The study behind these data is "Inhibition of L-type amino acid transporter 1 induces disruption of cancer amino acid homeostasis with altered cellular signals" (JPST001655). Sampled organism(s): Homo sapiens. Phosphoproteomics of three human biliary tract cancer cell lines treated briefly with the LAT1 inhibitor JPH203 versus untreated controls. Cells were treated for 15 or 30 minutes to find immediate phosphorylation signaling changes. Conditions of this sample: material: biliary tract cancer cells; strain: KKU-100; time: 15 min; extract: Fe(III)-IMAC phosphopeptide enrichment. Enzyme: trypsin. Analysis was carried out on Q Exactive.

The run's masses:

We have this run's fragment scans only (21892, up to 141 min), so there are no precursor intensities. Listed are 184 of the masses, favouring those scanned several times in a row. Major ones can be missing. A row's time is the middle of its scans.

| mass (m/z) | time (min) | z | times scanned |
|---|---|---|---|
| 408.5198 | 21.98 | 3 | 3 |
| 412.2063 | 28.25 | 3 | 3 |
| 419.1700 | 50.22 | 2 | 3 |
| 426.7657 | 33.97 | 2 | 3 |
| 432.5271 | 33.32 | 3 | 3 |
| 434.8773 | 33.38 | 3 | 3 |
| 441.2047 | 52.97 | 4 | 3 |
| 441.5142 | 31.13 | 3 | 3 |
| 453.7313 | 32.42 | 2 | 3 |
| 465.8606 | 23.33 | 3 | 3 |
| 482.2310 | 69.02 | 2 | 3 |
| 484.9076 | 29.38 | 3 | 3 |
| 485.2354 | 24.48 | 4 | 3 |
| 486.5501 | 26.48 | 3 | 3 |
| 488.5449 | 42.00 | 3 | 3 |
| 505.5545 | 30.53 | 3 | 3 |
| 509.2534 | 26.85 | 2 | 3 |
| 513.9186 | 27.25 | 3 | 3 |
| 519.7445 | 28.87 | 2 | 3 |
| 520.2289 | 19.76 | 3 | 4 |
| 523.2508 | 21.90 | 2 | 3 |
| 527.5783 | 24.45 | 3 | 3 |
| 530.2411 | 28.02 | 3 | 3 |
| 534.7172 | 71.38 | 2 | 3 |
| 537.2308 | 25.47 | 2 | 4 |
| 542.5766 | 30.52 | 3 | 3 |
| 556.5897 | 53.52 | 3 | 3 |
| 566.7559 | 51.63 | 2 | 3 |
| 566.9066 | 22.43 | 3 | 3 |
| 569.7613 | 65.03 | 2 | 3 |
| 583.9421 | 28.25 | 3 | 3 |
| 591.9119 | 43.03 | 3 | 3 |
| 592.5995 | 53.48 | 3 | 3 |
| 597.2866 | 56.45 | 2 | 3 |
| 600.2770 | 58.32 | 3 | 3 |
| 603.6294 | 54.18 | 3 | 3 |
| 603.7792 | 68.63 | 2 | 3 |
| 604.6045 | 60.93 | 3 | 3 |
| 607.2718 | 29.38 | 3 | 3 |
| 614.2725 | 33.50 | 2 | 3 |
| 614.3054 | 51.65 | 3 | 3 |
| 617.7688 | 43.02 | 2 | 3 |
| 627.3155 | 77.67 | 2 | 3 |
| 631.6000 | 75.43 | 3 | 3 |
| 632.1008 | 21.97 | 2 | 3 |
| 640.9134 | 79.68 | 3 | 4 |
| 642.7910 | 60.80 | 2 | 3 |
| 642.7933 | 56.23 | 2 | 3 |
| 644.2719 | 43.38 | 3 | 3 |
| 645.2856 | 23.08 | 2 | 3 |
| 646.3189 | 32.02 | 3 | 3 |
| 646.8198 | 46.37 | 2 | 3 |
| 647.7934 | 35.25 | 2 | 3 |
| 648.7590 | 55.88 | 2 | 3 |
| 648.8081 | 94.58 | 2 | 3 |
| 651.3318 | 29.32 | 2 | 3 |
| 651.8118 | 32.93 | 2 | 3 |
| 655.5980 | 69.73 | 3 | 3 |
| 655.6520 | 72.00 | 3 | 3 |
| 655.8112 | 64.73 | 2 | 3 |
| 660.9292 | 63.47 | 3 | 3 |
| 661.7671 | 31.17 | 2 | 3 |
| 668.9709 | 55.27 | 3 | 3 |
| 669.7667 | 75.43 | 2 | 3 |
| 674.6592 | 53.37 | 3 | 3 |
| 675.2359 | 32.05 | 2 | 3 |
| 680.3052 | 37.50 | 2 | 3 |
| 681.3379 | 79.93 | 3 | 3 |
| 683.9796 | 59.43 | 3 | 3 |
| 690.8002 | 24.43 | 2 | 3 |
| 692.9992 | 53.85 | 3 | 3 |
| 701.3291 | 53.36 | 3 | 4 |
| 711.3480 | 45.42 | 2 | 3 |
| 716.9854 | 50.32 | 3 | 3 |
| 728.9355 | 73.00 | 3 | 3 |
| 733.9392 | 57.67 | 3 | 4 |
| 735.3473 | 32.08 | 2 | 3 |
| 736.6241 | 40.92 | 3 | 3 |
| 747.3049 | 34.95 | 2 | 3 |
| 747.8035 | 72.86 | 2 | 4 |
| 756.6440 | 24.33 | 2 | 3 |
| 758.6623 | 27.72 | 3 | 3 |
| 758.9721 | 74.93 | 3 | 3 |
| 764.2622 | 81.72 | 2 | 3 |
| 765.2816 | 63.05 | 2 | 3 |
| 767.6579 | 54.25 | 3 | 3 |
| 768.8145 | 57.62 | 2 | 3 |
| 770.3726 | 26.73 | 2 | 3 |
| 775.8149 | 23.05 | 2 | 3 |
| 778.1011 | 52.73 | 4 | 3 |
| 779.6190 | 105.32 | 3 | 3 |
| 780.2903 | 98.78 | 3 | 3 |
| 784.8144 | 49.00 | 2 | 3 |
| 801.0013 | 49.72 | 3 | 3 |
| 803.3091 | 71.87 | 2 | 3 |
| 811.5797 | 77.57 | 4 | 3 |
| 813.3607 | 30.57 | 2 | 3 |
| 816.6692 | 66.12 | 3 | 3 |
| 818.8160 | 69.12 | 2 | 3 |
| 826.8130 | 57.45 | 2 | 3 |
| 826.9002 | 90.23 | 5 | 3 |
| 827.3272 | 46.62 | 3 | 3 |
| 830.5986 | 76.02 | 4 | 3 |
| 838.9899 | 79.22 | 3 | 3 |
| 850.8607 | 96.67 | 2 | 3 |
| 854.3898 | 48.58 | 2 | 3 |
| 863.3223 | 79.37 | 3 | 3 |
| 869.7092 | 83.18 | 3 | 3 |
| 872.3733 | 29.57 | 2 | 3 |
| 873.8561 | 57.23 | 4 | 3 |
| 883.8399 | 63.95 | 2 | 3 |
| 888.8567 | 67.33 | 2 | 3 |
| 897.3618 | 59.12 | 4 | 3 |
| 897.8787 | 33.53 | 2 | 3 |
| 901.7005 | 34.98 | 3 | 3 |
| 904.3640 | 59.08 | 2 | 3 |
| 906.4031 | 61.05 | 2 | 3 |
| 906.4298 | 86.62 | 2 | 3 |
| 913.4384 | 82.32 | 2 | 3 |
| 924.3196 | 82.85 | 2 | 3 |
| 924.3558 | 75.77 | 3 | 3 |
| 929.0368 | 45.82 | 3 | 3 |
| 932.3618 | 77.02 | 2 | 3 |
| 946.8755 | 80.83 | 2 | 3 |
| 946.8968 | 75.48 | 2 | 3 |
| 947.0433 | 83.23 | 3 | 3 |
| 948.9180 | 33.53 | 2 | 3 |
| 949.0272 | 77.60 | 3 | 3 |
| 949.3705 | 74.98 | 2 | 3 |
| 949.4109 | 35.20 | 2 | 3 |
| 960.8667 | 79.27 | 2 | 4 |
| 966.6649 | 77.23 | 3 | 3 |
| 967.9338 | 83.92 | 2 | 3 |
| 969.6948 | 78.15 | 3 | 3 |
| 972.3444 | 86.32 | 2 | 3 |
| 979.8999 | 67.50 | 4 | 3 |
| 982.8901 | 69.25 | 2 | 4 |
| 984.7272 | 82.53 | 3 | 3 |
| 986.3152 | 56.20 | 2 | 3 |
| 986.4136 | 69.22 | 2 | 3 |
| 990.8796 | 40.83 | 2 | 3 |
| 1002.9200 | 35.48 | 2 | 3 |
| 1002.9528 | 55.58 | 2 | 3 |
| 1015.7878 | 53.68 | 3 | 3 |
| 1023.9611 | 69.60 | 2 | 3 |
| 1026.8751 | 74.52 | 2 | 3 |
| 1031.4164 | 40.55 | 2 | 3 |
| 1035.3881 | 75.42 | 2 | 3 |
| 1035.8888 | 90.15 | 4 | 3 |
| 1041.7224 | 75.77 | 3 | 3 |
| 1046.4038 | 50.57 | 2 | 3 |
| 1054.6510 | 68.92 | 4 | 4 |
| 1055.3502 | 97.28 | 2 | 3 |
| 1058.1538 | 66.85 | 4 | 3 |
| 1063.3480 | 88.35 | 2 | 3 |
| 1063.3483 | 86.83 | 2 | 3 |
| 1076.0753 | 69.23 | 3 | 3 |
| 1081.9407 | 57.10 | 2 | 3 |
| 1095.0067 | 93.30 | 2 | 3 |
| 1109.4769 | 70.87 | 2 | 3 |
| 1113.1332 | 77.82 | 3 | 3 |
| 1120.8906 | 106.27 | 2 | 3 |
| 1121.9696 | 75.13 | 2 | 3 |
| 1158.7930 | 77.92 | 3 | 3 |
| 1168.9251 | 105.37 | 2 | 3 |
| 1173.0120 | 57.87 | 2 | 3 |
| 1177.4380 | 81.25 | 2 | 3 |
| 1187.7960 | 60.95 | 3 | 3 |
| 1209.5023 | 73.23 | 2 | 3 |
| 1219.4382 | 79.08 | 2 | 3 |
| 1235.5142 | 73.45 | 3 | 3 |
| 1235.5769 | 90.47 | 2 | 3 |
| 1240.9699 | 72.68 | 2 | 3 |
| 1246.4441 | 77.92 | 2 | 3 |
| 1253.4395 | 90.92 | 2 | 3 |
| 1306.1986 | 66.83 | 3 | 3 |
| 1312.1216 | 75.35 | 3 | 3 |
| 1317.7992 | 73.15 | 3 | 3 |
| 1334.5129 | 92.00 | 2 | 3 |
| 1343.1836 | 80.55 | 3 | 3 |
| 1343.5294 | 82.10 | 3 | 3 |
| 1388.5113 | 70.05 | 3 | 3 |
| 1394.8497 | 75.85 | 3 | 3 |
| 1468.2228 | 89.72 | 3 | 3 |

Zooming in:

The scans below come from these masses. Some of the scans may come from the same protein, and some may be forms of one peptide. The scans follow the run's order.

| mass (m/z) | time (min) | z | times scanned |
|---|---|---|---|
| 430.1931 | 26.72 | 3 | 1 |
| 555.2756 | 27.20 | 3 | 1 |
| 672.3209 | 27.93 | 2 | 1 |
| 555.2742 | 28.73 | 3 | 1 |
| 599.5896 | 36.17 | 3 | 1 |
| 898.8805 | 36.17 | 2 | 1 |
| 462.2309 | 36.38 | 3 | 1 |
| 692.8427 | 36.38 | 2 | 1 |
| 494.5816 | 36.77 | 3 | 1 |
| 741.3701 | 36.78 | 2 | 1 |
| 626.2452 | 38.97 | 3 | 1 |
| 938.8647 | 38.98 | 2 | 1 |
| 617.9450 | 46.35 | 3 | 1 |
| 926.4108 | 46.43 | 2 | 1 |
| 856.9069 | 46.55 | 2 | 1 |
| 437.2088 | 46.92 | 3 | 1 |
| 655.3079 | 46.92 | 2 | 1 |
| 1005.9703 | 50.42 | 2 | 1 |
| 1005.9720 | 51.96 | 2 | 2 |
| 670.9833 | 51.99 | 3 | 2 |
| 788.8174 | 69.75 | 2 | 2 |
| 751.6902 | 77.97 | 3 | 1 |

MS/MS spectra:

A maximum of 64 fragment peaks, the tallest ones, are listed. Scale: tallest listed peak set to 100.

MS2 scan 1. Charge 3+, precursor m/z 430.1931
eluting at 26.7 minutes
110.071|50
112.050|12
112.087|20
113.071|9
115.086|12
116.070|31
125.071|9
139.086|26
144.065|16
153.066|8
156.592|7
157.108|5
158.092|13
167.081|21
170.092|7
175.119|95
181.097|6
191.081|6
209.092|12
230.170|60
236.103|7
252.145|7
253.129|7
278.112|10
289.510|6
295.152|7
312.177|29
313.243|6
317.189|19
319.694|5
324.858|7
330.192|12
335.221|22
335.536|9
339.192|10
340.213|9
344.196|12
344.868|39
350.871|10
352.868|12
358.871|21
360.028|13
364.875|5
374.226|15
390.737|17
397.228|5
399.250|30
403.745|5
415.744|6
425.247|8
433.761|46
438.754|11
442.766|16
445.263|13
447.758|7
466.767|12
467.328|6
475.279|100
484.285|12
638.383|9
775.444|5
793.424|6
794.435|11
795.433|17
Peak annotations: y(1)+ 175.12, y(2)+ 312.18, y(2)++ 156.59, y(3)++ 335.22, y(4)++ 399.25, y(1)-H2O+ 157.11, y(1)-NH3+ 158.09, y(2)-NH3+ 295.15, y(4)-NH3++ 390.74, y(5)-H3PO4++ 433.76, y(6)-H3PO4++ 484.29, immonium H 110.07, immonium R-NH3 112.09, cleaved tag 230.17
Matches:
1. [Acetyl]-T[Phospho]TS[Phospho]QK[TMT6plex]HR (prob. 0.45)
2. [Acetyl]-TT[Phospho]S[Phospho]QK[TMT6plex]HR (prob. 0.30)
3. [Acetyl]-T[Phospho]T[Phospho]SQK[TMT6plex]HR (prob. 0.20)
The peaks do not settle the modification site.
Source protein: Barrier-to-autointegration factor (BANF1, O75531)

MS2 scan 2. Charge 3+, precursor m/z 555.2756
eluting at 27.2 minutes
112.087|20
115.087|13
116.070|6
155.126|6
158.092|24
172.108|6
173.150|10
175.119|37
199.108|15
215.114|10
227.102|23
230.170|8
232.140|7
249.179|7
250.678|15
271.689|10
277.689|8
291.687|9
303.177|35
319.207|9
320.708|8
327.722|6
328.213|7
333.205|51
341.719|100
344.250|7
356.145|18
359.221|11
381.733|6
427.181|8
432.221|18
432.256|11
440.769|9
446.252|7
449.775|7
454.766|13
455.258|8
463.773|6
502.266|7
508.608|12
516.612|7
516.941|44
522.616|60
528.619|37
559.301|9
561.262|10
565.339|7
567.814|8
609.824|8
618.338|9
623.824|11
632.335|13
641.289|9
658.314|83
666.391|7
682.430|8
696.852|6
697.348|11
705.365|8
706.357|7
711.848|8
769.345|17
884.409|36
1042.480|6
Peak annotations: y(1)+ 175.12, y(2)+ 232.14, y(3)+ 303.18, y(4)+ 432.22, y(5)+ 561.26, y(6)+ 658.31, y(8)+ 884.41, b(2)++ 271.69, y(1)-NH3+ 158.09, y(2)-NH3+ 215.11, y(6)-NH3+ 641.29, y(7)-H2O+ 769.35, b(3)-NH3++ 291.69, b(4)-H3PO4+ 682.43, b(4)-H3PO4++ 341.72, b(6)-H3PO4++ 454.77, b(8)-H3PO4++ 567.81, b(9)-H3PO4++ 632.34, prec-H3PO4+++ 522.62, internal-PE-CO 199.11, internal-PE 227.10, internal-EPE 356.15, internal-PEEA 427.18, immonium R-NH3 112.09, cleaved tag 230.17
Matches:
1. [TMT6plex]-RRGT[Phospho]PEPEEAGR (prob. 0.99)
Source protein: Zinc finger and BTB domain-containing protein 47 (ZBTB47, Q9UFB7)

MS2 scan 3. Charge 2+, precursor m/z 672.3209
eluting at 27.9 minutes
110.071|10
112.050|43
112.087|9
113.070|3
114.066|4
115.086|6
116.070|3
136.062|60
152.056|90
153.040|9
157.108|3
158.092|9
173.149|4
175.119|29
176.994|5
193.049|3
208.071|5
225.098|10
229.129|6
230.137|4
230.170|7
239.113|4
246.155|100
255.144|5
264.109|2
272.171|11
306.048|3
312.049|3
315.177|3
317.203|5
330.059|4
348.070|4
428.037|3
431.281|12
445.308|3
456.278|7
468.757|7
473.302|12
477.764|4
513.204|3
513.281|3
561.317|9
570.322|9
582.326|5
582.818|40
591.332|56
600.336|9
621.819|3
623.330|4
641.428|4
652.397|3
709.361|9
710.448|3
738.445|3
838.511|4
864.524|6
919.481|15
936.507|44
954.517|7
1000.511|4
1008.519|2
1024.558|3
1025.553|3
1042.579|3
Peak annotations: y(1)+ 175.12, y(2)+ 246.16, b(1)+ 317.20, b(2)+ 473.30, y(1)-H2O+ 157.11, y(1)-NH3+ 158.09, y(2)-NH3+ 229.13, b(2)-NH3+ 456.28, b(4)-NH3+ 652.40, b(5)-H3PO4+ 738.45, b(7)-H3PO4+ 1000.51, a(2)+ 445.31, prec-H3PO4++ 623.33, immonium R-NH3 112.09, cleaved tag 230.17
Matches:
1. [TMT6plex]-SRPVS[Phospho]M[Oxidation]DAR (prob. 0.99)
Source protein: Serine/threonine-protein kinase 10 (STK10, O94804)

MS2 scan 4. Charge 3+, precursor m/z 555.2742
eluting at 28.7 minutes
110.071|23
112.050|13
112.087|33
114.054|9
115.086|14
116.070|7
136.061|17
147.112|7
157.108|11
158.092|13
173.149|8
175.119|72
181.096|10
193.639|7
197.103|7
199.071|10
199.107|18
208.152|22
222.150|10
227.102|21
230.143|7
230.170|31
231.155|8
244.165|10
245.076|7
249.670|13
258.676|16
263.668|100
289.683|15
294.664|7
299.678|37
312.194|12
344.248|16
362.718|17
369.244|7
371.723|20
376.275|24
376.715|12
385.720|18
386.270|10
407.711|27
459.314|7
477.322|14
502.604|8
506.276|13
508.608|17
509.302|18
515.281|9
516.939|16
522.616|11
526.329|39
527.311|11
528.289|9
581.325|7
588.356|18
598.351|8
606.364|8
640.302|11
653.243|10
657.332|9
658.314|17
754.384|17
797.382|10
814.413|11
Peak annotations: y(1)+ 175.12, y(4)++ 230.14, y(5)++ 294.66, y(7)+ 814.41, y(7)++ 407.71, b(1)+ 386.27, b(1)++ 193.64, b(2)++ 222.15, y(1)-H2O+ 157.11, y(1)-NH3+ 158.09, y(7)-NH3+ 797.38, b(3)-H3PO4+ 526.33, b(3)-H3PO4++ 263.67, b(4)-H3PO4++ 312.19, b(5)-H3PO4++ 376.72, prec-H3PO4+++ 522.62, internal-PEEAGR 640.30, immonium R-NH3 112.09, cleaved tag 230.17
Matches:
1. [TMT6plex]-RGT[Phospho]PEPEEAGRR (prob. 0.99)
Source protein: Zinc finger and BTB domain-containing protein 47 (ZBTB47, Q9UFB7)

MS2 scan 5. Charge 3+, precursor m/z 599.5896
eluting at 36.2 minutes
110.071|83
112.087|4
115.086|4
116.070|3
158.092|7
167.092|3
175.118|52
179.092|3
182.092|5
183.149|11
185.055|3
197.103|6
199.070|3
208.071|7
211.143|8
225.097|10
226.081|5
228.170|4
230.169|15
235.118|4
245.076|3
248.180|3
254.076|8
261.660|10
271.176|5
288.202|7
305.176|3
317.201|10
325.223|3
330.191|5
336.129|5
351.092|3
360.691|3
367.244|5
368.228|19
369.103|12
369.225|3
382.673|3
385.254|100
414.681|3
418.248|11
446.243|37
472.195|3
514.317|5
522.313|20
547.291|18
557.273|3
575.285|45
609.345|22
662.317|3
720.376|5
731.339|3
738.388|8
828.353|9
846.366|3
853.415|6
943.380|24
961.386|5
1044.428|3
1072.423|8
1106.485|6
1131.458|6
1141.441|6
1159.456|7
Peak annotations: y(1)+ 175.12, y(2)+ 288.20, y(3)+ 385.25, y(4)+ 522.31, y(4)++ 261.66, y(5)+ 609.35, y(5)++ 305.18, y(6)+ 738.39, y(7)+ 853.42, b(1)+ 317.20, b(2)+ 446.24, b(3)+ 575.29, b(4)+ 662.32, y(1)-NH3+ 158.09, y(2)-NH3+ 271.18, y(3)-H2O+ 367.24, y(3)-NH3+ 368.23, y(6)-H2O+ 720.38, y(6)-H2O++ 360.69, b(3)-H2O+ 557.27, b(5)-H3PO4+ 731.34, b(6)-H3PO4+ 846.37, b(7)-H3PO4+ 961.39, a(2)+ 418.25, a(3)+ 547.29, internal-PL-CO 183.15, internal-SH-CO 197.10, internal-PL 211.14, internal-SH 225.10, internal-HP 235.12, internal-DE 245.08, immonium H 110.07, immonium R-NH3 112.09, cleaved tag 230.17
Matches:
1. [TMT6plex]-SEESS[Phospho]DDESHPLR (prob. 0.98)
Source protein: Exonuclease 1 (EXO1, Q9UQ84)

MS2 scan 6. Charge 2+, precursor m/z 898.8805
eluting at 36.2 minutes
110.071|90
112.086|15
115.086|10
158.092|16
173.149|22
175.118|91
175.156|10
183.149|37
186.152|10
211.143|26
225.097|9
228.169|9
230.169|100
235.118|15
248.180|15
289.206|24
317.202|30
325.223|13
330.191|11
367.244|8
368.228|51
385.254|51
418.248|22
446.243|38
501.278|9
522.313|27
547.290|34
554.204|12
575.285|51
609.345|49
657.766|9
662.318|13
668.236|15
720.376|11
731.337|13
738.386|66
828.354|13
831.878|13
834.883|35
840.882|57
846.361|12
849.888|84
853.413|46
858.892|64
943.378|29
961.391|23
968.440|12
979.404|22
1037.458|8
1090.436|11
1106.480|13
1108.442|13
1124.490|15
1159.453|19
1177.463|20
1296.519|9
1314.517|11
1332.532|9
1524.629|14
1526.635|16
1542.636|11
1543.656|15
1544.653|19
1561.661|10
The same neutral mass as scan 5, in a different charge state and at about the same time. Recurring here: scan 5's b(3)+, b(4)+, y(1)+, y(3)+, y(4)+, y(5)+, y(6)+ and y(7)+.
Peak annotations: y(1)+ 175.12, y(3)+ 385.25, y(4)+ 522.31, y(5)+ 609.35, y(6)+ 738.39, y(7)+ 853.41, y(8)+ 968.44, b(1)+ 317.20, b(2)+ 446.24, b(3)+ 575.29, b(4)+ 662.32, y(1)-NH3+ 158.09, y(3)-H2O+ 367.24, y(3)-NH3+ 368.23, y(6)-H2O+ 720.38, y(9)-H3PO4+ 1037.46, y(10)-H3PO4+ 1124.49, b(5)-H3PO4+ 731.34, b(6)-H3PO4+ 846.36, b(7)-H3PO4+ 961.39, b(8)-H3PO4+ 1090.44, b(9)-H3PO4+ 1177.46, b(10)-H3PO4+ 1314.52, b(10)-H3PO4++ 657.77, a(1)+ 289.21, a(2)+ 418.25, a(3)+ 547.29, prec-H3PO4++ 849.89, internal-PL-CO 183.15, internal-PL 211.14, internal-SH 225.10, internal-HP 235.12, immonium H 110.07, immonium R-NH3 112.09, cleaved tag 230.17
Matches:
1. [TMT6plex]-SEESS[Phospho]DDESHPLR (prob. 0.99)
Source protein: Exonuclease 1 (EXO1, Q9UQ84)

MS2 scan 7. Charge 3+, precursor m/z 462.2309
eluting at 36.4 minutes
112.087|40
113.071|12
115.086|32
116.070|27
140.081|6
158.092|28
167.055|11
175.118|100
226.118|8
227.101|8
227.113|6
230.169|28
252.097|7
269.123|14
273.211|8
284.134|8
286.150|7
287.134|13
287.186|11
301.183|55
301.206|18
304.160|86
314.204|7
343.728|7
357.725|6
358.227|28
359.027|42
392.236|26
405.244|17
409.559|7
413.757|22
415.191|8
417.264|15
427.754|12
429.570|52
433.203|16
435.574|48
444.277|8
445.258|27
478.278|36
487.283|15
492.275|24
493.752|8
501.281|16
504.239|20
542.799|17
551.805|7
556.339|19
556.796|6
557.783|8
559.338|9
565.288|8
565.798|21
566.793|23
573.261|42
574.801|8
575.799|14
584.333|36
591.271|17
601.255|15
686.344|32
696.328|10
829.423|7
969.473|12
Peak annotations: y(1)+ 175.12, y(2)+ 304.16, y(3)+ 433.20, y(4)+ 504.24, b(1)+ 301.21, b(2)+ 358.23, b(3)+ 445.26, b(4)++ 301.18, b(5)++ 357.73, y(1)-NH3+ 158.09, y(2)-H2O+ 286.15, y(2)-NH3+ 287.13, y(3)-H2O+ 415.19, y(5)-H3PO4+ 573.26, y(6)-H3PO4+ 686.34, y(9)-H3PO4++ 493.75, b(4)-NH3+ 584.33, b(6)-H3PO4++ 392.24, b(7)-H3PO4++ 427.75, b(8)-H3PO4++ 492.28, b(9)-H3PO4++ 556.80, a(1)+ 273.21, a(3)+ 417.26, prec-H3PO4+++ 429.57, immonium R-NH3 112.09, cleaved tag 230.17
Matches:
1. [TMT6plex]-AGSRLS[Phospho]AEER (prob. 0.99)
Source protein: Syntaxin-12 (STX12, Q86Y82)

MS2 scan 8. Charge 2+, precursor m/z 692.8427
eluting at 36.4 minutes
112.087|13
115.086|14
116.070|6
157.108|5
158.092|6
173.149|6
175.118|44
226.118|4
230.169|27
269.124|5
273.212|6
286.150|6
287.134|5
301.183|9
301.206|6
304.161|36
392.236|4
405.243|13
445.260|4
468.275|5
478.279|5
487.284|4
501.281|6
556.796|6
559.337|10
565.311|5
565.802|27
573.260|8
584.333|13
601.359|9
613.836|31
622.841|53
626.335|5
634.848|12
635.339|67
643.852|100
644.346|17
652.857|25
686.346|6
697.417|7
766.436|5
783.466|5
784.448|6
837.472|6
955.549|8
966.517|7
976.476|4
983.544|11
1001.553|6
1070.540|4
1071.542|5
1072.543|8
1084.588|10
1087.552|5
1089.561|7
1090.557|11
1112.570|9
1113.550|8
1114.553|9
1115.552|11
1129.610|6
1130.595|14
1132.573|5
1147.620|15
The same neutral mass as scan 7, in a different charge state and at about the same time. Recurring here: scan 7's b(1)+, b(3)+, y(1)+ and y(2)+.
Peak annotations: y(1)+ 175.12, y(2)+ 304.16, b(1)+ 301.21, b(3)+ 445.26, b(4)+ 601.36, y(1)-H2O+ 157.11, y(1)-NH3+ 158.09, y(2)-H2O+ 286.15, y(2)-NH3+ 287.13, y(5)-H3PO4+ 573.26, y(6)-H3PO4+ 686.35, b(4)-NH3+ 584.33, b(5)-NH3+ 697.42, b(6)-H3PO4+ 783.47, b(6)-H3PO4++ 392.24, b(8)-H3PO4+ 983.54, b(9)-H3PO4++ 556.80, a(1)+ 273.21, prec-H3PO4++ 643.85, immonium R-NH3 112.09, cleaved tag 230.17
Matches:
1. [TMT6plex]-AGSRLS[Phospho]AEER (prob. 0.99)
Source protein: Syntaxin-12 (STX12, Q86Y82)

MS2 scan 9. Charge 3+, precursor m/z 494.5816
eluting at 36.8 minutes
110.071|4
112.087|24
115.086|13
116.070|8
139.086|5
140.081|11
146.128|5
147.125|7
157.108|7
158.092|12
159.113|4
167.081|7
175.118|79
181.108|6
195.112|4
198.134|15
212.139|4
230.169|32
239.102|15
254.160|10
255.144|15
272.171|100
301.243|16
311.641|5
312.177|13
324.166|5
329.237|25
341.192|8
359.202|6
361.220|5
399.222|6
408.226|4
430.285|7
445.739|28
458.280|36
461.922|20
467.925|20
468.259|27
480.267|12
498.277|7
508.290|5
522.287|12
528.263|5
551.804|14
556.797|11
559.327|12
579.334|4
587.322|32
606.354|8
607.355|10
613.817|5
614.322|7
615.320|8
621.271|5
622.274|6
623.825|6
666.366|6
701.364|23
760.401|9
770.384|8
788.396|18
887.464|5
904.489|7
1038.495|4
Peak annotations: y(1)+ 175.12, y(2)+ 272.17, b(1)+ 329.24, b(2)+ 458.28, b(3)+ 587.32, b(4)+ 701.36, b(5)+ 788.40, b(6)+ 887.46, b(7)++ 522.29, y(1)-H2O+ 157.11, y(1)-NH3+ 158.09, y(2)-H2O+ 254.16, y(2)-NH3+ 255.14, y(3)-H3PO4+ 341.19, y(7)-H3PO4++ 399.22, y(9)-H3PO4++ 528.26, b(5)-H2O+ 770.38, b(8)-H3PO4++ 556.80, a(1)+ 301.24, a(2)+ 430.29, a(3)+ 559.33, a(5)+ 760.40, prec-H3PO4+++ 461.92, immonium R-NH3 112.09, cleaved tag 230.17
Matches:
1. [TMT6plex]-VEENSVRS[Phospho]PR (prob. 0.98)
Source protein: PHD finger protein 3 (PHF3, Q92576)

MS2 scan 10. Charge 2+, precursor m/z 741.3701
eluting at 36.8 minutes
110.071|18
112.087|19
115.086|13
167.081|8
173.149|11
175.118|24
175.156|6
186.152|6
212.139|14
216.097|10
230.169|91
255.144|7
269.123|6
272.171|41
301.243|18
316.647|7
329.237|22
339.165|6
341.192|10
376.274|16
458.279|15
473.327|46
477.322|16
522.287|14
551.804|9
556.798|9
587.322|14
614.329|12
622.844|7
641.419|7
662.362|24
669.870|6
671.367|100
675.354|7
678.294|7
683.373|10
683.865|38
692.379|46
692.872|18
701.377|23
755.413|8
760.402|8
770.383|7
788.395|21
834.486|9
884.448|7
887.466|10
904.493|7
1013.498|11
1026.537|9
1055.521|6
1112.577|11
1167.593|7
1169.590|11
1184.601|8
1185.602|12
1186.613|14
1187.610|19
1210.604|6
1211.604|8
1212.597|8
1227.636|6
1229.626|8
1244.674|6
Same neutral mass as scan 9, in a different charge state and at about the same time. Recurring here: that scan's b(1)+, b(2)+, b(3)+, b(5)+, b(6)+, b(7)++, y(1)+ and y(2)+.
Peak annotations: y(1)+ 175.12, y(2)+ 272.17, b(1)+ 329.24, b(2)+ 458.28, b(3)+ 587.32, b(5)+ 788.40, b(6)+ 887.47, b(7)++ 522.29, y(2)-NH3+ 255.14, y(3)-H3PO4+ 341.19, y(9)-H3PO4+ 1055.52, b(5)-H2O+ 770.38, b(7)-NH3+ 1026.54, b(8)-H3PO4+ 1112.58, b(8)-H3PO4++ 556.80, a(1)+ 301.24, a(5)+ 760.40, prec-H3PO4++ 692.38, immonium R-NH3 112.09, cleaved tag 230.17
Matches:
1. [TMT6plex]-VEENSVRS[Phospho]PR (prob. 0.99)
Source protein: PHD finger protein 3 (PHF3, Q92576)

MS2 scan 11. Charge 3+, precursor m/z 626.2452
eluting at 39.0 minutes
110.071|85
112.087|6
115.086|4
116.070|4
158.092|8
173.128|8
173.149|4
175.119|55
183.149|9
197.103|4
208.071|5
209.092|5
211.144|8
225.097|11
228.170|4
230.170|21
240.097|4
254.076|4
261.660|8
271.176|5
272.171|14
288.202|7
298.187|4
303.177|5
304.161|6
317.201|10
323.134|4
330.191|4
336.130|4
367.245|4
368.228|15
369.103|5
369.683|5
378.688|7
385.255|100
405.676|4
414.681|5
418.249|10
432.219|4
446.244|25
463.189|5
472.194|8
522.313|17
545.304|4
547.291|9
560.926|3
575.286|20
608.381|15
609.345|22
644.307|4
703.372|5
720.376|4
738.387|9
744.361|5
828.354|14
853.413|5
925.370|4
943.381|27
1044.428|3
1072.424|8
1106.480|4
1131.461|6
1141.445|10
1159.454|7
Relative to scan 5, this peptide measures about 79.97 Da heavier. Shared peaks include that scan's y(1)+, y(2)+, y(3)+, y(4)+, y(4)++, y(5)+, y(6)+ and y(7)+.
Peak annotations: y(1)+ 175.12, y(2)+ 288.20, y(3)+ 385.26, y(4)+ 522.31, y(4)++ 261.66, y(5)+ 609.35, y(6)+ 738.39, y(7)+ 853.41, b(1)+ 317.20, b(2)+ 446.24, b(3)+ 575.29, y(1)-NH3+ 158.09, y(2)-NH3+ 271.18, y(3)-H2O+ 367.25, y(3)-NH3+ 368.23, y(6)-H2O+ 720.38, b(4)-H3PO4+ 644.31, a(2)+ 418.25, a(3)+ 547.29, internal-PL-CO 183.15, internal-SH-CO 197.10, internal-PL 211.14, internal-SH 225.10, immonium H 110.07, immonium R-NH3 112.09, cleaved tag 230.17
Matches:
1. [TMT6plex]-SEES[Phospho]S[Phospho]DDESHPLR (prob. 0.99)
Source protein: Exonuclease 1 (EXO1, Q9UQ84)

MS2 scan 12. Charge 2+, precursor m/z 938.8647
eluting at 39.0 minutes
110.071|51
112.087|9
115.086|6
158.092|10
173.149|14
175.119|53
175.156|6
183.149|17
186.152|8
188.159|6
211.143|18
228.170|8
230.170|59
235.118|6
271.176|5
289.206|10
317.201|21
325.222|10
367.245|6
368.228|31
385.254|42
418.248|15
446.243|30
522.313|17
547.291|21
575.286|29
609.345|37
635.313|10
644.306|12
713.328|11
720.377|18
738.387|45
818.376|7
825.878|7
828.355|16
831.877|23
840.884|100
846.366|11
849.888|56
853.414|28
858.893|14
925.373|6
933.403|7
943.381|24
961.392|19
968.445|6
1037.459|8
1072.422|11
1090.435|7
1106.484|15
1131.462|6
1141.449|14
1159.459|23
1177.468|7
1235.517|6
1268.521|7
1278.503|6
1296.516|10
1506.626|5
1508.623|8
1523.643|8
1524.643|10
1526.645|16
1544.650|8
Same neutral mass as scan 11, at another charge and at about the same time. Recurring here: scan 11's b(2)+, b(3)+, y(1)+, y(3)+, y(4)+, y(5)+, y(6)+ and y(7)+.
Peak annotations: y(1)+ 175.12, y(3)+ 385.25, y(4)+ 522.31, y(5)+ 609.35, y(6)+ 738.39, y(7)+ 853.41, y(8)+ 968.45, b(1)+ 317.20, b(2)+ 446.24, b(3)+ 575.29, y(1)-NH3+ 158.09, y(2)-NH3+ 271.18, y(3)-H2O+ 367.25, y(3)-NH3+ 368.23, y(6)-H2O+ 720.38, y(9)-H3PO4+ 1037.46, b(4)-H3PO4+ 644.31, a(1)+ 289.21, a(2)+ 418.25, a(3)+ 547.29, internal-PL-CO 183.15, internal-PL 211.14, internal-HP 235.12, immonium H 110.07, immonium R-NH3 112.09, cleaved tag 230.17
Matches:
1. [TMT6plex]-SEES[Phospho]S[Phospho]DDESHPLR (prob. 0.98)
Source protein: Exonuclease 1 (EXO1, Q9UQ84)

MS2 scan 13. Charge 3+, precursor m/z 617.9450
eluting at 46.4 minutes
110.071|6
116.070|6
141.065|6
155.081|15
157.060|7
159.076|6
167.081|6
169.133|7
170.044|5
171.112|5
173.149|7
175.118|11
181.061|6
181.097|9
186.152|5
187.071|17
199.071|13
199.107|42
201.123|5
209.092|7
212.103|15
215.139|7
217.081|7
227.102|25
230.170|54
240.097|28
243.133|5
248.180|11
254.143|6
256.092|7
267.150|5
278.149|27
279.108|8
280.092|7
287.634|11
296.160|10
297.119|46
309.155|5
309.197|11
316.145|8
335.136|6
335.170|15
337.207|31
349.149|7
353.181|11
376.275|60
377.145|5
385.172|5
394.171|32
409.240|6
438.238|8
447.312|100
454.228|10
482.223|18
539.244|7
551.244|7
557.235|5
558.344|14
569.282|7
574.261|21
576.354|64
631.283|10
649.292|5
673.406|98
Peak annotations: y(1)+ 376.28, y(2)+ 447.31, y(3)+ 576.35, y(4)+ 673.41, y(4)++ 337.21, y(3)-H2O+ 558.34, b(2)-H3PO4+ 240.10, b(3)-H3PO4+ 297.12, b(4)-H3PO4+ 394.17, b(7)-H3PO4+ 649.29, internal-TG-H2O 141.07, internal-GP 155.08, internal-TG 159.08, internal-PT-CO 171.11, internal-PT-H2O 181.10, internal-GE 187.07, internal-ES-H2O 199.07, internal-PT 199.11, internal-EP-H2O 209.09, internal-ES 217.08, internal-EP 227.10, internal-PPT-H2O 278.15, internal-PPT 296.16, internal-GPPT 353.18, internal-PTGE 385.17, internal-PPTGE 482.22, cleaved tag 230.17
Matches:
1. [Acetyl]-S[Phospho]QGPPTGESSEPEAK[TMT6plex] (prob. 0.98)
Source protein: Nonsense-mediated mRNA decay factor SMG5 (SMG5, Q9UPR3)

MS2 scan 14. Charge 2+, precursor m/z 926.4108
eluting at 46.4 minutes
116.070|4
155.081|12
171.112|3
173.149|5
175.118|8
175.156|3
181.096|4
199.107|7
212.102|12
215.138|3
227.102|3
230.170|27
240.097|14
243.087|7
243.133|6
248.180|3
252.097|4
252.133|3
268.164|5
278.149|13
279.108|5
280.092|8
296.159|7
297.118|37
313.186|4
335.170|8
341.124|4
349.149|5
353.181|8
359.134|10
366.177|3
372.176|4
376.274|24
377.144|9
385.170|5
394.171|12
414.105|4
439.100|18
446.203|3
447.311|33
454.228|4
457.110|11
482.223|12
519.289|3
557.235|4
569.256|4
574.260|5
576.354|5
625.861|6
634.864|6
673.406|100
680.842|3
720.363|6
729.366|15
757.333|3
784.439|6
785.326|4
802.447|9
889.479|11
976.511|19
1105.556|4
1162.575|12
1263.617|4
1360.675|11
The same neutral mass as scan 13, in a different charge state and at about the same time. Recurring here: that scan's y(1)+, y(2)+, y(3)+ and y(4)+.
Peak annotations: y(1)+ 376.27, y(2)+ 447.31, y(3)+ 576.35, y(4)+ 673.41, y(5)+ 802.45, y(6)+ 889.48, y(7)+ 976.51, y(8)+ 1105.56, y(9)+ 1162.58, y(10)+ 1263.62, y(11)+ 1360.68, y(11)++ 680.84, y(12)++ 729.37, y(5)-H2O+ 784.44, y(12)-H2O++ 720.36, b(2)-H3PO4+ 240.10, b(3)-H3PO4+ 297.12, b(4)-H3PO4+ 394.17, internal-GP 155.08, internal-PT-CO 171.11, internal-PT-H2O 181.10, internal-PT 199.11, internal-EP 227.10, internal-GPP 252.13, internal-PPT-H2O 278.15, internal-PPT 296.16, internal-GPPT 353.18, internal-PTGE 385.17, internal-PPTGE 482.22, internal-PPTGES 569.26, cleaved tag 230.17
Matches:
1. [Acetyl]-S[Phospho]QGPPTGESSEPEAK[TMT6plex] (prob. 0.99)
Source protein: Nonsense-mediated mRNA decay factor SMG5 (SMG5, Q9UPR3)

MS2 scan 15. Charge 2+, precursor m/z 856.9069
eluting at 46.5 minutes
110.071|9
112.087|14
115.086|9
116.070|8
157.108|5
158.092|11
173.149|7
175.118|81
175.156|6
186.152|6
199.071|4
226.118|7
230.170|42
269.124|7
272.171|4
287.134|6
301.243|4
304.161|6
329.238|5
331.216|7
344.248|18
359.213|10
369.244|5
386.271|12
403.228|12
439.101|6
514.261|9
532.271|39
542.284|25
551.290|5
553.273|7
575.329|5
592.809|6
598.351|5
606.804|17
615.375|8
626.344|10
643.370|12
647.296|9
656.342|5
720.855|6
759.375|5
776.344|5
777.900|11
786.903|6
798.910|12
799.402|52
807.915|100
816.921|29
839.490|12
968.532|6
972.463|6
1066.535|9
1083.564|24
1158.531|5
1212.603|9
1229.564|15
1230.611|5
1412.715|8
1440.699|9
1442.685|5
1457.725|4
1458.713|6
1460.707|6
Peak annotations: y(1)+ 175.12, y(2)+ 304.16, y(3)+ 403.23, y(4)+ 532.27, y(5)+ 647.30, y(6)+ 776.34, b(1)+ 386.27, b(4)+ 643.37, y(1)-H2O+ 157.11, y(1)-NH3+ 158.09, y(2)-NH3+ 287.13, y(4)-H2O+ 514.26, y(8)-H3PO4+ 972.46, y(10)-H3PO4+ 1158.53, y(11)-H3PO4+ 1229.56, b(4)-NH3+ 626.34, b(6)-H3PO4+ 839.49, b(7)-H3PO4+ 968.53, b(8)-H3PO4+ 1083.56, b(8)-H3PO4++ 542.28, b(9)-H3PO4+ 1212.60, b(9)-H3PO4++ 606.80, b(10)-H3PO4++ 656.34, b(11)-H3PO4++ 720.86, a(4)+ 615.38, prec-H3PO4++ 807.92, immonium R-NH3 112.09, cleaved tag 230.17
Matches:
1. [TMT6plex]-RAGELT[Phospho]EDEVER (prob. 0.99)
Source protein: Small ribosomal subunit protein uS13 (RPS18, P62269)

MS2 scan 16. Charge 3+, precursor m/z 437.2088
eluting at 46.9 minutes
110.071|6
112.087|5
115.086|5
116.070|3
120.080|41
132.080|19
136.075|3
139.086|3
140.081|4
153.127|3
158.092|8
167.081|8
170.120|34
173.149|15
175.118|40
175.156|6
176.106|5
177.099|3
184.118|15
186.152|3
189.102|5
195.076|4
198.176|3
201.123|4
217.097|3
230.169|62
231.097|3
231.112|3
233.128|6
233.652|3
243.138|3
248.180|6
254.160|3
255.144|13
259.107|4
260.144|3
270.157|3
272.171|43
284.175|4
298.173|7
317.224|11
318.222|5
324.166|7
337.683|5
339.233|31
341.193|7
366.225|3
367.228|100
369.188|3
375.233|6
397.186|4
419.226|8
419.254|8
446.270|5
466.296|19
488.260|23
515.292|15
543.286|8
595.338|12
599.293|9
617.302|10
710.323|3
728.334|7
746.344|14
Peak annotations: y(1)+ 175.12, y(2)+ 272.17, b(1)+ 367.23, b(1)++ 184.12, b(2)+ 466.30, b(2)++ 233.65, b(3)+ 595.34, b(3)++ 298.17, y(1)-NH3+ 158.09, y(2)-H2O+ 254.16, y(2)-NH3+ 255.14, y(3)-H3PO4+ 341.19, y(4)-H3PO4+ 488.26, y(5)-H3PO4+ 617.30, y(6)-H3PO4+ 746.34, a(1)+ 339.23, immonium H 110.07, immonium R-NH3 112.09, immonium F 120.08, cleaved tag 230.17
Matches:
1. [TMT6plex]-HVEEFS[Phospho]PR (prob. 0.99)
Source protein: DNA replication licensing factor MCM6 (MCM6, Q14566)

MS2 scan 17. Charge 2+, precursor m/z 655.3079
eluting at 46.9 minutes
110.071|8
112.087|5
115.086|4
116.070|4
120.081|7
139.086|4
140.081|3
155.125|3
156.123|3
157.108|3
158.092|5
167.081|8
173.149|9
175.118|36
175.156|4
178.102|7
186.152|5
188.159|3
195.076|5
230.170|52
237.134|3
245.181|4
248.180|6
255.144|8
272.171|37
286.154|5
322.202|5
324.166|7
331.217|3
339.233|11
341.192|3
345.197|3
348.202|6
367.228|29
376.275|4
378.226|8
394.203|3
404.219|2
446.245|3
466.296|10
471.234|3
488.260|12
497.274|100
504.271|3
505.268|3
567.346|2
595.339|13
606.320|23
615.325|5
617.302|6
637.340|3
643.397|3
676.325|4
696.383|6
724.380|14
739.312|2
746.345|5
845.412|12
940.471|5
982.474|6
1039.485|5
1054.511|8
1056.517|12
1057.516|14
The same neutral mass as scan 16, in a different charge state and at about the same time. Recurring here: scan 16's b(1)+, b(2)+, b(3)+, y(1)+ and y(2)+.
Peak annotations: y(1)+ 175.12, y(2)+ 272.17, b(1)+ 367.23, b(2)+ 466.30, b(3)+ 595.34, b(4)+ 724.38, y(1)-H2O+ 157.11, y(1)-NH3+ 158.09, y(2)-NH3+ 255.14, y(3)-H3PO4+ 341.19, y(4)-H3PO4+ 488.26, y(5)-H3PO4+ 617.30, y(6)-H3PO4+ 746.35, y(7)-H3PO4+ 845.41, b(6)-H3PO4+ 940.47, a(1)+ 339.23, a(3)+ 567.35, a(4)+ 696.38, prec-H3PO4++ 606.32, immonium H 110.07, immonium R-NH3 112.09, immonium F 120.08, cleaved tag 230.17
Matches:
1. [TMT6plex]-HVEEFS[Phospho]PR (prob. 0.99)
Source protein: DNA replication licensing factor MCM6 (MCM6, Q14566)

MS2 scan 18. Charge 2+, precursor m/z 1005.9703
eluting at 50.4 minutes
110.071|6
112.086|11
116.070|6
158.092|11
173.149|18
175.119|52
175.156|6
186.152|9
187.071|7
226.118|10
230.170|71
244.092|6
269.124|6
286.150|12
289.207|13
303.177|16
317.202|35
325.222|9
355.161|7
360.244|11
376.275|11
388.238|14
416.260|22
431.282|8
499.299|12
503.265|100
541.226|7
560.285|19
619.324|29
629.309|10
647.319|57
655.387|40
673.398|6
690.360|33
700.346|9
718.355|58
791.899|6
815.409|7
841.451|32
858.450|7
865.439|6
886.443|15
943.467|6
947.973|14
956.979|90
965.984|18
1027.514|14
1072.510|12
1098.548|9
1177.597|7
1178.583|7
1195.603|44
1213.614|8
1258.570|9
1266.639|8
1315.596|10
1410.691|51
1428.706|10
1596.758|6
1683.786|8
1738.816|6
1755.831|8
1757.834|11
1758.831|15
Peak annotations: y(1)+ 175.12, y(2)+ 303.18, y(3)+ 416.26, b(1)+ 317.20, b(2)+ 388.24, b(3)+ 503.27, b(4)+ 560.29, b(5)+ 647.32, b(6)+ 718.36, b(7)+ 815.41, b(8)+ 886.44, b(9)+ 943.47, b(10)+ 1072.51, b(12)+ 1258.57, b(13)+ 1315.60, y(1)-NH3+ 158.09, y(2)-NH3+ 286.15, y(4)-H3PO4+ 499.30, y(6)-H3PO4+ 655.39, y(8)-H3PO4+ 841.45, y(10)-H3PO4+ 1027.51, y(11)-H3PO4+ 1098.55, y(12)-H3PO4+ 1195.60, y(13)-H3PO4+ 1266.64, y(15)-H3PO4+ 1410.69, y(17)-H3PO4+ 1596.76, b(5)-H2O+ 629.31, b(6)-H2O+ 700.35, a(1)+ 289.21, a(2)+ 360.24, a(5)+ 619.32, a(6)+ 690.36, a(8)+ 858.45, prec-H3PO4++ 956.98, internal-AD 187.07, internal-PAG 226.12, internal-ADG 244.09, internal-PAGE 355.16, internal-PAGEGE 541.23, immonium R-NH3 112.09, cleaved tag 230.17
Matches:
1. [TMT6plex]-SADGSAPAGEGEGVT[Phospho]LQR (prob. 0.99)
Source protein: Large neutral amino acids transporter small subunit 1 (SLC7A5, Q01650)

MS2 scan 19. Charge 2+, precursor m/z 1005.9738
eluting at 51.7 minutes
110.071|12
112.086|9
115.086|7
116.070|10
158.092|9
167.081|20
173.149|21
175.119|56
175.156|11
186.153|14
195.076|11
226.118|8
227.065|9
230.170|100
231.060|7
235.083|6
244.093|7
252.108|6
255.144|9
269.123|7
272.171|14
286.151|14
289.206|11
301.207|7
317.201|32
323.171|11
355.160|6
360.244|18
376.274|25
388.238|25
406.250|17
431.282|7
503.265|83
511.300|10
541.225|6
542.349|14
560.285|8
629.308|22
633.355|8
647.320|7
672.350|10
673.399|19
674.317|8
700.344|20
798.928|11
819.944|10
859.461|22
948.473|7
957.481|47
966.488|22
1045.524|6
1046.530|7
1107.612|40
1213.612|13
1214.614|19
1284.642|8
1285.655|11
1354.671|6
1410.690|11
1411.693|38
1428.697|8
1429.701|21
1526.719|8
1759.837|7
The same precursor as scan 18. A modification may sit on another residue here, which would move the fragments between the two sites. Recurring here: scan 18's b(1)+, b(2)+, b(3)+, b(4)+ and y(1)+.
Peak annotations: y(1)+ 175.12, y(6)+ 673.40, y(8)+ 859.46, y(10)+ 1045.52, y(12)+ 1213.61, y(13)+ 1284.64, b(1)+ 317.20, b(2)+ 388.24, b(3)+ 503.27, b(4)+ 560.29, y(1)-NH3+ 158.09, y(2)-NH3+ 286.15, y(15)-H3PO4+ 1410.69, b(5)-H3PO4+ 629.31, b(6)-H3PO4+ 700.34, a(1)+ 289.21, a(2)+ 360.24, internal-PAG 226.12, internal-ADG 244.09, internal-PAGE 355.16, internal-PAGEGE 541.23, immonium R-NH3 112.09, cleaved tag 230.17, y(10)+ isotope 1046.53, y(12)+ isotope 1214.61, y(13)+ isotope 1285.66
Matches:
1. [TMT6plex]-SADGS[Phospho]APAGEGEGVTLQR (prob. 0.99)
Source protein: Large neutral amino acids transporter small subunit 1 (SLC7A5, Q01650)

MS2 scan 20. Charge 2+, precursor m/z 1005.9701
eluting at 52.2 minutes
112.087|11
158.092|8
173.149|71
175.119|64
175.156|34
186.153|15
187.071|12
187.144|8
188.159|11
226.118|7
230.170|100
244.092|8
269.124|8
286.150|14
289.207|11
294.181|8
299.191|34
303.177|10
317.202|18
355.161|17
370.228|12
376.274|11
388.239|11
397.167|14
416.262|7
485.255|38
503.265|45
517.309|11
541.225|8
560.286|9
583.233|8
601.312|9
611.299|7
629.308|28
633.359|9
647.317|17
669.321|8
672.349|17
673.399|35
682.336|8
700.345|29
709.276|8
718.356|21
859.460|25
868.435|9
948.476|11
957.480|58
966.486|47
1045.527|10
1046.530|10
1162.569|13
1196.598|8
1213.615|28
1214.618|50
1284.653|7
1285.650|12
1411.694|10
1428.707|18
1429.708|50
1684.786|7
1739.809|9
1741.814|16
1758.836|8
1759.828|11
The same precursor as scan 18, but 2 min later. A modification may sit on another residue here, which would move the fragments between the two sites. Shared peaks include scan 18's y(1)+, y(2)+ and y(3)+.
Peak annotations: y(1)+ 175.12, y(2)+ 303.18, y(3)+ 416.26, y(4)+ 517.31, y(6)+ 673.40, y(8)+ 859.46, y(10)+ 1045.53, y(12)+ 1213.62, y(13)+ 1284.65, y(15)+ 1428.71, b(1)+ 397.17, b(3)+ 583.23, y(1)-NH3+ 158.09, y(2)-NH3+ 286.15, y(12)-NH3+ 1196.60, b(2)-H3PO4+ 370.23, b(3)-H3PO4+ 485.26, b(5)-H3PO4+ 629.31, b(5)-H2O+ 709.28, b(6)-H3PO4+ 700.35, b(8)-H3PO4+ 868.44, internal-PAG 226.12, internal-ADG 244.09, internal-PAGE 355.16, internal-PAGEGE 541.23, immonium R-NH3 112.09, cleaved tag 230.17, y(10)+ isotope 1046.53
Matches:
1. [TMT6plex]-S[Phospho]ADGSAPAGEGEGVTLQR (prob. 0.95)
Source protein: Large neutral amino acids transporter small subunit 1 (SLC7A5, Q01650)

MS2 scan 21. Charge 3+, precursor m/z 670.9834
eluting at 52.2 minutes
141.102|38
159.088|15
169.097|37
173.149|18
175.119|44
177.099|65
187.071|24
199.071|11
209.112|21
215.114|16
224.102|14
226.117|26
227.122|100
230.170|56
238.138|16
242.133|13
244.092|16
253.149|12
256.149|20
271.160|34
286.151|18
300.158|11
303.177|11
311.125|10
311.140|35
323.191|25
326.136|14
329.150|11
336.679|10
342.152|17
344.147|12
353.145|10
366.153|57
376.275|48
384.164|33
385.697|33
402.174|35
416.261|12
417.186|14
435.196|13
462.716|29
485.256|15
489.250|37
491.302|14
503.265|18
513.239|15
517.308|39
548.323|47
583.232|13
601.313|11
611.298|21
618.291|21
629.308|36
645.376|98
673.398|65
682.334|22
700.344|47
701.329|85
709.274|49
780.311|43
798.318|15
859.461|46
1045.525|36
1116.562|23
Same neutral mass as scan 18, in a different charge state, but 2 min later. A modification may sit on another residue here, which would move the fragments between the two sites. The peaks in common include that scan's y(1)+, y(2)+ and y(3)+.
Peak annotations: y(1)+ 175.12, y(2)+ 303.18, y(3)+ 416.26, y(4)+ 517.31, y(6)+ 673.40, y(8)+ 859.46, y(10)+ 1045.53, y(11)+ 1116.56, b(3)+ 583.23, b(6)+ 798.32, y(2)-NH3+ 286.15, b(3)-H3PO4+ 485.26, b(5)-H3PO4+ 629.31, b(5)-H2O+ 709.27, b(6)-H3PO4+ 700.34, b(6)-H2O+ 780.31, internal-PAG 226.12, internal-ADG 244.09, cleaved tag 230.17
Matches:
1. [TMT6plex]-S[Phospho]ADGSAPAGEGEGVTLQR (prob. 0.98)
Source protein: Large neutral amino acids transporter small subunit 1 (SLC7A5, Q01650)

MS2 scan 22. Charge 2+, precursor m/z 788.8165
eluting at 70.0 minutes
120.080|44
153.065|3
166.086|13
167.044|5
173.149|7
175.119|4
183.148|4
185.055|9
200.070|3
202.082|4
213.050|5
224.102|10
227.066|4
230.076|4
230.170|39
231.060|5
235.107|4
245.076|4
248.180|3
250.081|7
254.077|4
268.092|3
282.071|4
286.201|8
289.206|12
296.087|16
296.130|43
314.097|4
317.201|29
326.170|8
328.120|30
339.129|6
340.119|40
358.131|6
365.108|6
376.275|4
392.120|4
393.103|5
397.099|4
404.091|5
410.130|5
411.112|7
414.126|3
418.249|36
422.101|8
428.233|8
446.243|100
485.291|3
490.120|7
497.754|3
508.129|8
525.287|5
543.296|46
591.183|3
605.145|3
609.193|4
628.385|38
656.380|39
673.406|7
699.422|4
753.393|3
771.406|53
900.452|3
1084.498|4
Peak annotations: y(1)+ 166.09, b(1)+ 317.20, b(2)+ 446.24, b(3)+ 543.30, b(4)+ 656.38, b(5)+ 771.41, b(6)+ 900.45, b(2)-H2O+ 428.23, b(3)-H2O+ 525.29, b(5)-H2O+ 753.39, b(8)-H3PO4+ 1084.50, a(1)+ 289.21, a(2)+ 418.25, a(4)+ 628.39, internal-DN-CO 202.08, internal-DE-H2O 227.07, internal-DN 230.08, internal-DE 245.08, internal-PLD 326.17, immonium F 120.08, cleaved tag 230.17
Matches:
1. [TMT6plex]-SEPLDES[Phospho]DNDF (prob. 0.99)
Source protein: Clusterin-associated protein 1 (CLUAP1, Q96AJ1)

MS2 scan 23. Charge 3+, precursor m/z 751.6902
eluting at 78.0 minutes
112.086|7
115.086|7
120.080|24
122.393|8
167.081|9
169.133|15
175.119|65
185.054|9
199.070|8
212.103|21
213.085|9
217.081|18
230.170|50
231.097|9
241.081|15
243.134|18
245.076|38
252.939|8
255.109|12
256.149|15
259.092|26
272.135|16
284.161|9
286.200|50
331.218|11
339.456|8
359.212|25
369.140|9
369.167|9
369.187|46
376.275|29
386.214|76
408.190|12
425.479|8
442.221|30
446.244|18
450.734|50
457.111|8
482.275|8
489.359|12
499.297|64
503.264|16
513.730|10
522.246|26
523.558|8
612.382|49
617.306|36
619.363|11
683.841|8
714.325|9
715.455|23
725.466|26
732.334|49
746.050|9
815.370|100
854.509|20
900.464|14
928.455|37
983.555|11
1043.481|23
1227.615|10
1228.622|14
Peak annotations: y(1)+ 175.12, y(3)+ 386.21, y(4)+ 499.30, y(5)+ 612.38, y(6)+ 725.47, y(7)+ 854.51, y(8)+ 983.56, y(10)+ 1227.62, b(1)+ 359.21, b(2)+ 446.24, b(3)+ 503.26, b(4)+ 617.31, b(5)+ 732.33, y(2)-NH3+ 272.14, y(3)-NH3+ 369.19, y(4)-NH3+ 482.28, b(5)-H2O+ 714.33, b(6)-H3PO4+ 815.37, b(7)-H3PO4+ 928.46, b(8)-H3PO4+ 1043.48, a(1)+ 331.22, internal-PN 212.10, internal-DE-CO 217.08, internal-EE-CO 231.10, internal-EE-H2O 241.08, internal-EL 243.13, internal-DE 245.08, internal-EE 259.09, immonium R-NH3 112.09, cleaved tag 230.17, y(10)+ isotope 1228.62
Matches:
1. [TMT6plex]-ESGNDT[Phospho]IDEEELILPNR (prob. 0.99)
Source protein: PHD finger protein 3 (PHF3, Q92576)

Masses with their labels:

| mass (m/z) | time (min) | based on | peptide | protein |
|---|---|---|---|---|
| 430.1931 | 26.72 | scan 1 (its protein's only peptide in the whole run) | [Acetyl]-T[Phospho]TS[Phospho]QK[TMT6plex]HR (site uncertain) | BANF1 (rests on one peptide) |
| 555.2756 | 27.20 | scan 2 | [TMT6plex]-RRGT[Phospho]PEPEEAGR | ZBTB47 |
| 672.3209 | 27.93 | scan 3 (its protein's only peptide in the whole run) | [TMT6plex]-SRPVS[Phospho]M[Oxidation]DAR | STK10 (rests on one peptide) |
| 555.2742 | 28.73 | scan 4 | [TMT6plex]-RGT[Phospho]PEPEEAGRR | ZBTB47 |
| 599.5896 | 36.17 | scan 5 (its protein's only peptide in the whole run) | [TMT6plex]-SEESS[Phospho]DDESHPLR | EXO1 (rests on one peptide) |
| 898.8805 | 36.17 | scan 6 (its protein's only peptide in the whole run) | [TMT6plex]-SEESS[Phospho]DDESHPLR | EXO1 (rests on one peptide) |
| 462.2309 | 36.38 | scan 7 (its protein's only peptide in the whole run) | [TMT6plex]-AGSRLS[Phospho]AEER | STX12 (rests on one peptide) |
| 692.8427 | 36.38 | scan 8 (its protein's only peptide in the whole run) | [TMT6plex]-AGSRLS[Phospho]AEER | STX12 (rests on one peptide) |
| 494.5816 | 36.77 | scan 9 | [TMT6plex]-VEENSVRS[Phospho]PR | PHF3 |
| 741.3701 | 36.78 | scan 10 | [TMT6plex]-VEENSVRS[Phospho]PR | PHF3 |
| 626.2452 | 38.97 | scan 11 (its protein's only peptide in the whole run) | [TMT6plex]-SEES[Phospho]S[Phospho]DDESHPLR | EXO1 (rests on one peptide) |
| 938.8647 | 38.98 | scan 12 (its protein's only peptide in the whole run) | [TMT6plex]-SEES[Phospho]S[Phospho]DDESHPLR | EXO1 (rests on one peptide) |
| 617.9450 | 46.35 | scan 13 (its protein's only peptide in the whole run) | [Acetyl]-S[Phospho]QGPPTGESSEPEAK[TMT6plex] | SMG5 (rests on one peptide) |
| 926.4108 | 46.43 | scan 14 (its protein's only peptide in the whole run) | [Acetyl]-S[Phospho]QGPPTGESSEPEAK[TMT6plex] | SMG5 (rests on one peptide) |
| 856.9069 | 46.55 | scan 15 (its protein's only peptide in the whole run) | [TMT6plex]-RAGELT[Phospho]EDEVER | RPS18 (rests on one peptide) |
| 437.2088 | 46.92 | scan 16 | [TMT6plex]-HVEEFS[Phospho]PR | MCM6 |
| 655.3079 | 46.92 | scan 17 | [TMT6plex]-HVEEFS[Phospho]PR | MCM6 |
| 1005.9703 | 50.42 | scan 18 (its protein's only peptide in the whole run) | [TMT6plex]-SADGSAPAGEGEGVT[Phospho]LQR | SLC7A5 (rests on one peptide) |
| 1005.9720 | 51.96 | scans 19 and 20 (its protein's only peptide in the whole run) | [TMT6plex]-SADGS[Phospho]APAGEGEGVTLQR | SLC7A5 (rests on one peptide) |
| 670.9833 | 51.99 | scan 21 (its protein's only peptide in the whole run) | [TMT6plex]-S[Phospho]ADGSAPAGEGEGVTLQR | SLC7A5 (rests on one peptide) |
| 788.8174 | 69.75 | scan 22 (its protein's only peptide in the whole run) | [TMT6plex]-SEPLDES[Phospho]DNDF | CLUAP1 (rests on one peptide) |
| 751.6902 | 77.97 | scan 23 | [TMT6plex]-ESGNDT[Phospho]IDEEELILPNR | PHF3 |

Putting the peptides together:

- Scans 2 and 4: 2 peptides of Zinc finger and BTB domain-containing protein 47 (ZBTB47, Q9UFB7). These scans cover residues 387-399 of its 747 residues.
- Scans 9, 10 and 23: 2 peptides of PHD finger protein 3 (PHF3, Q92576). These scans cover residues 96-112 and 118-127 of its 2039 residues.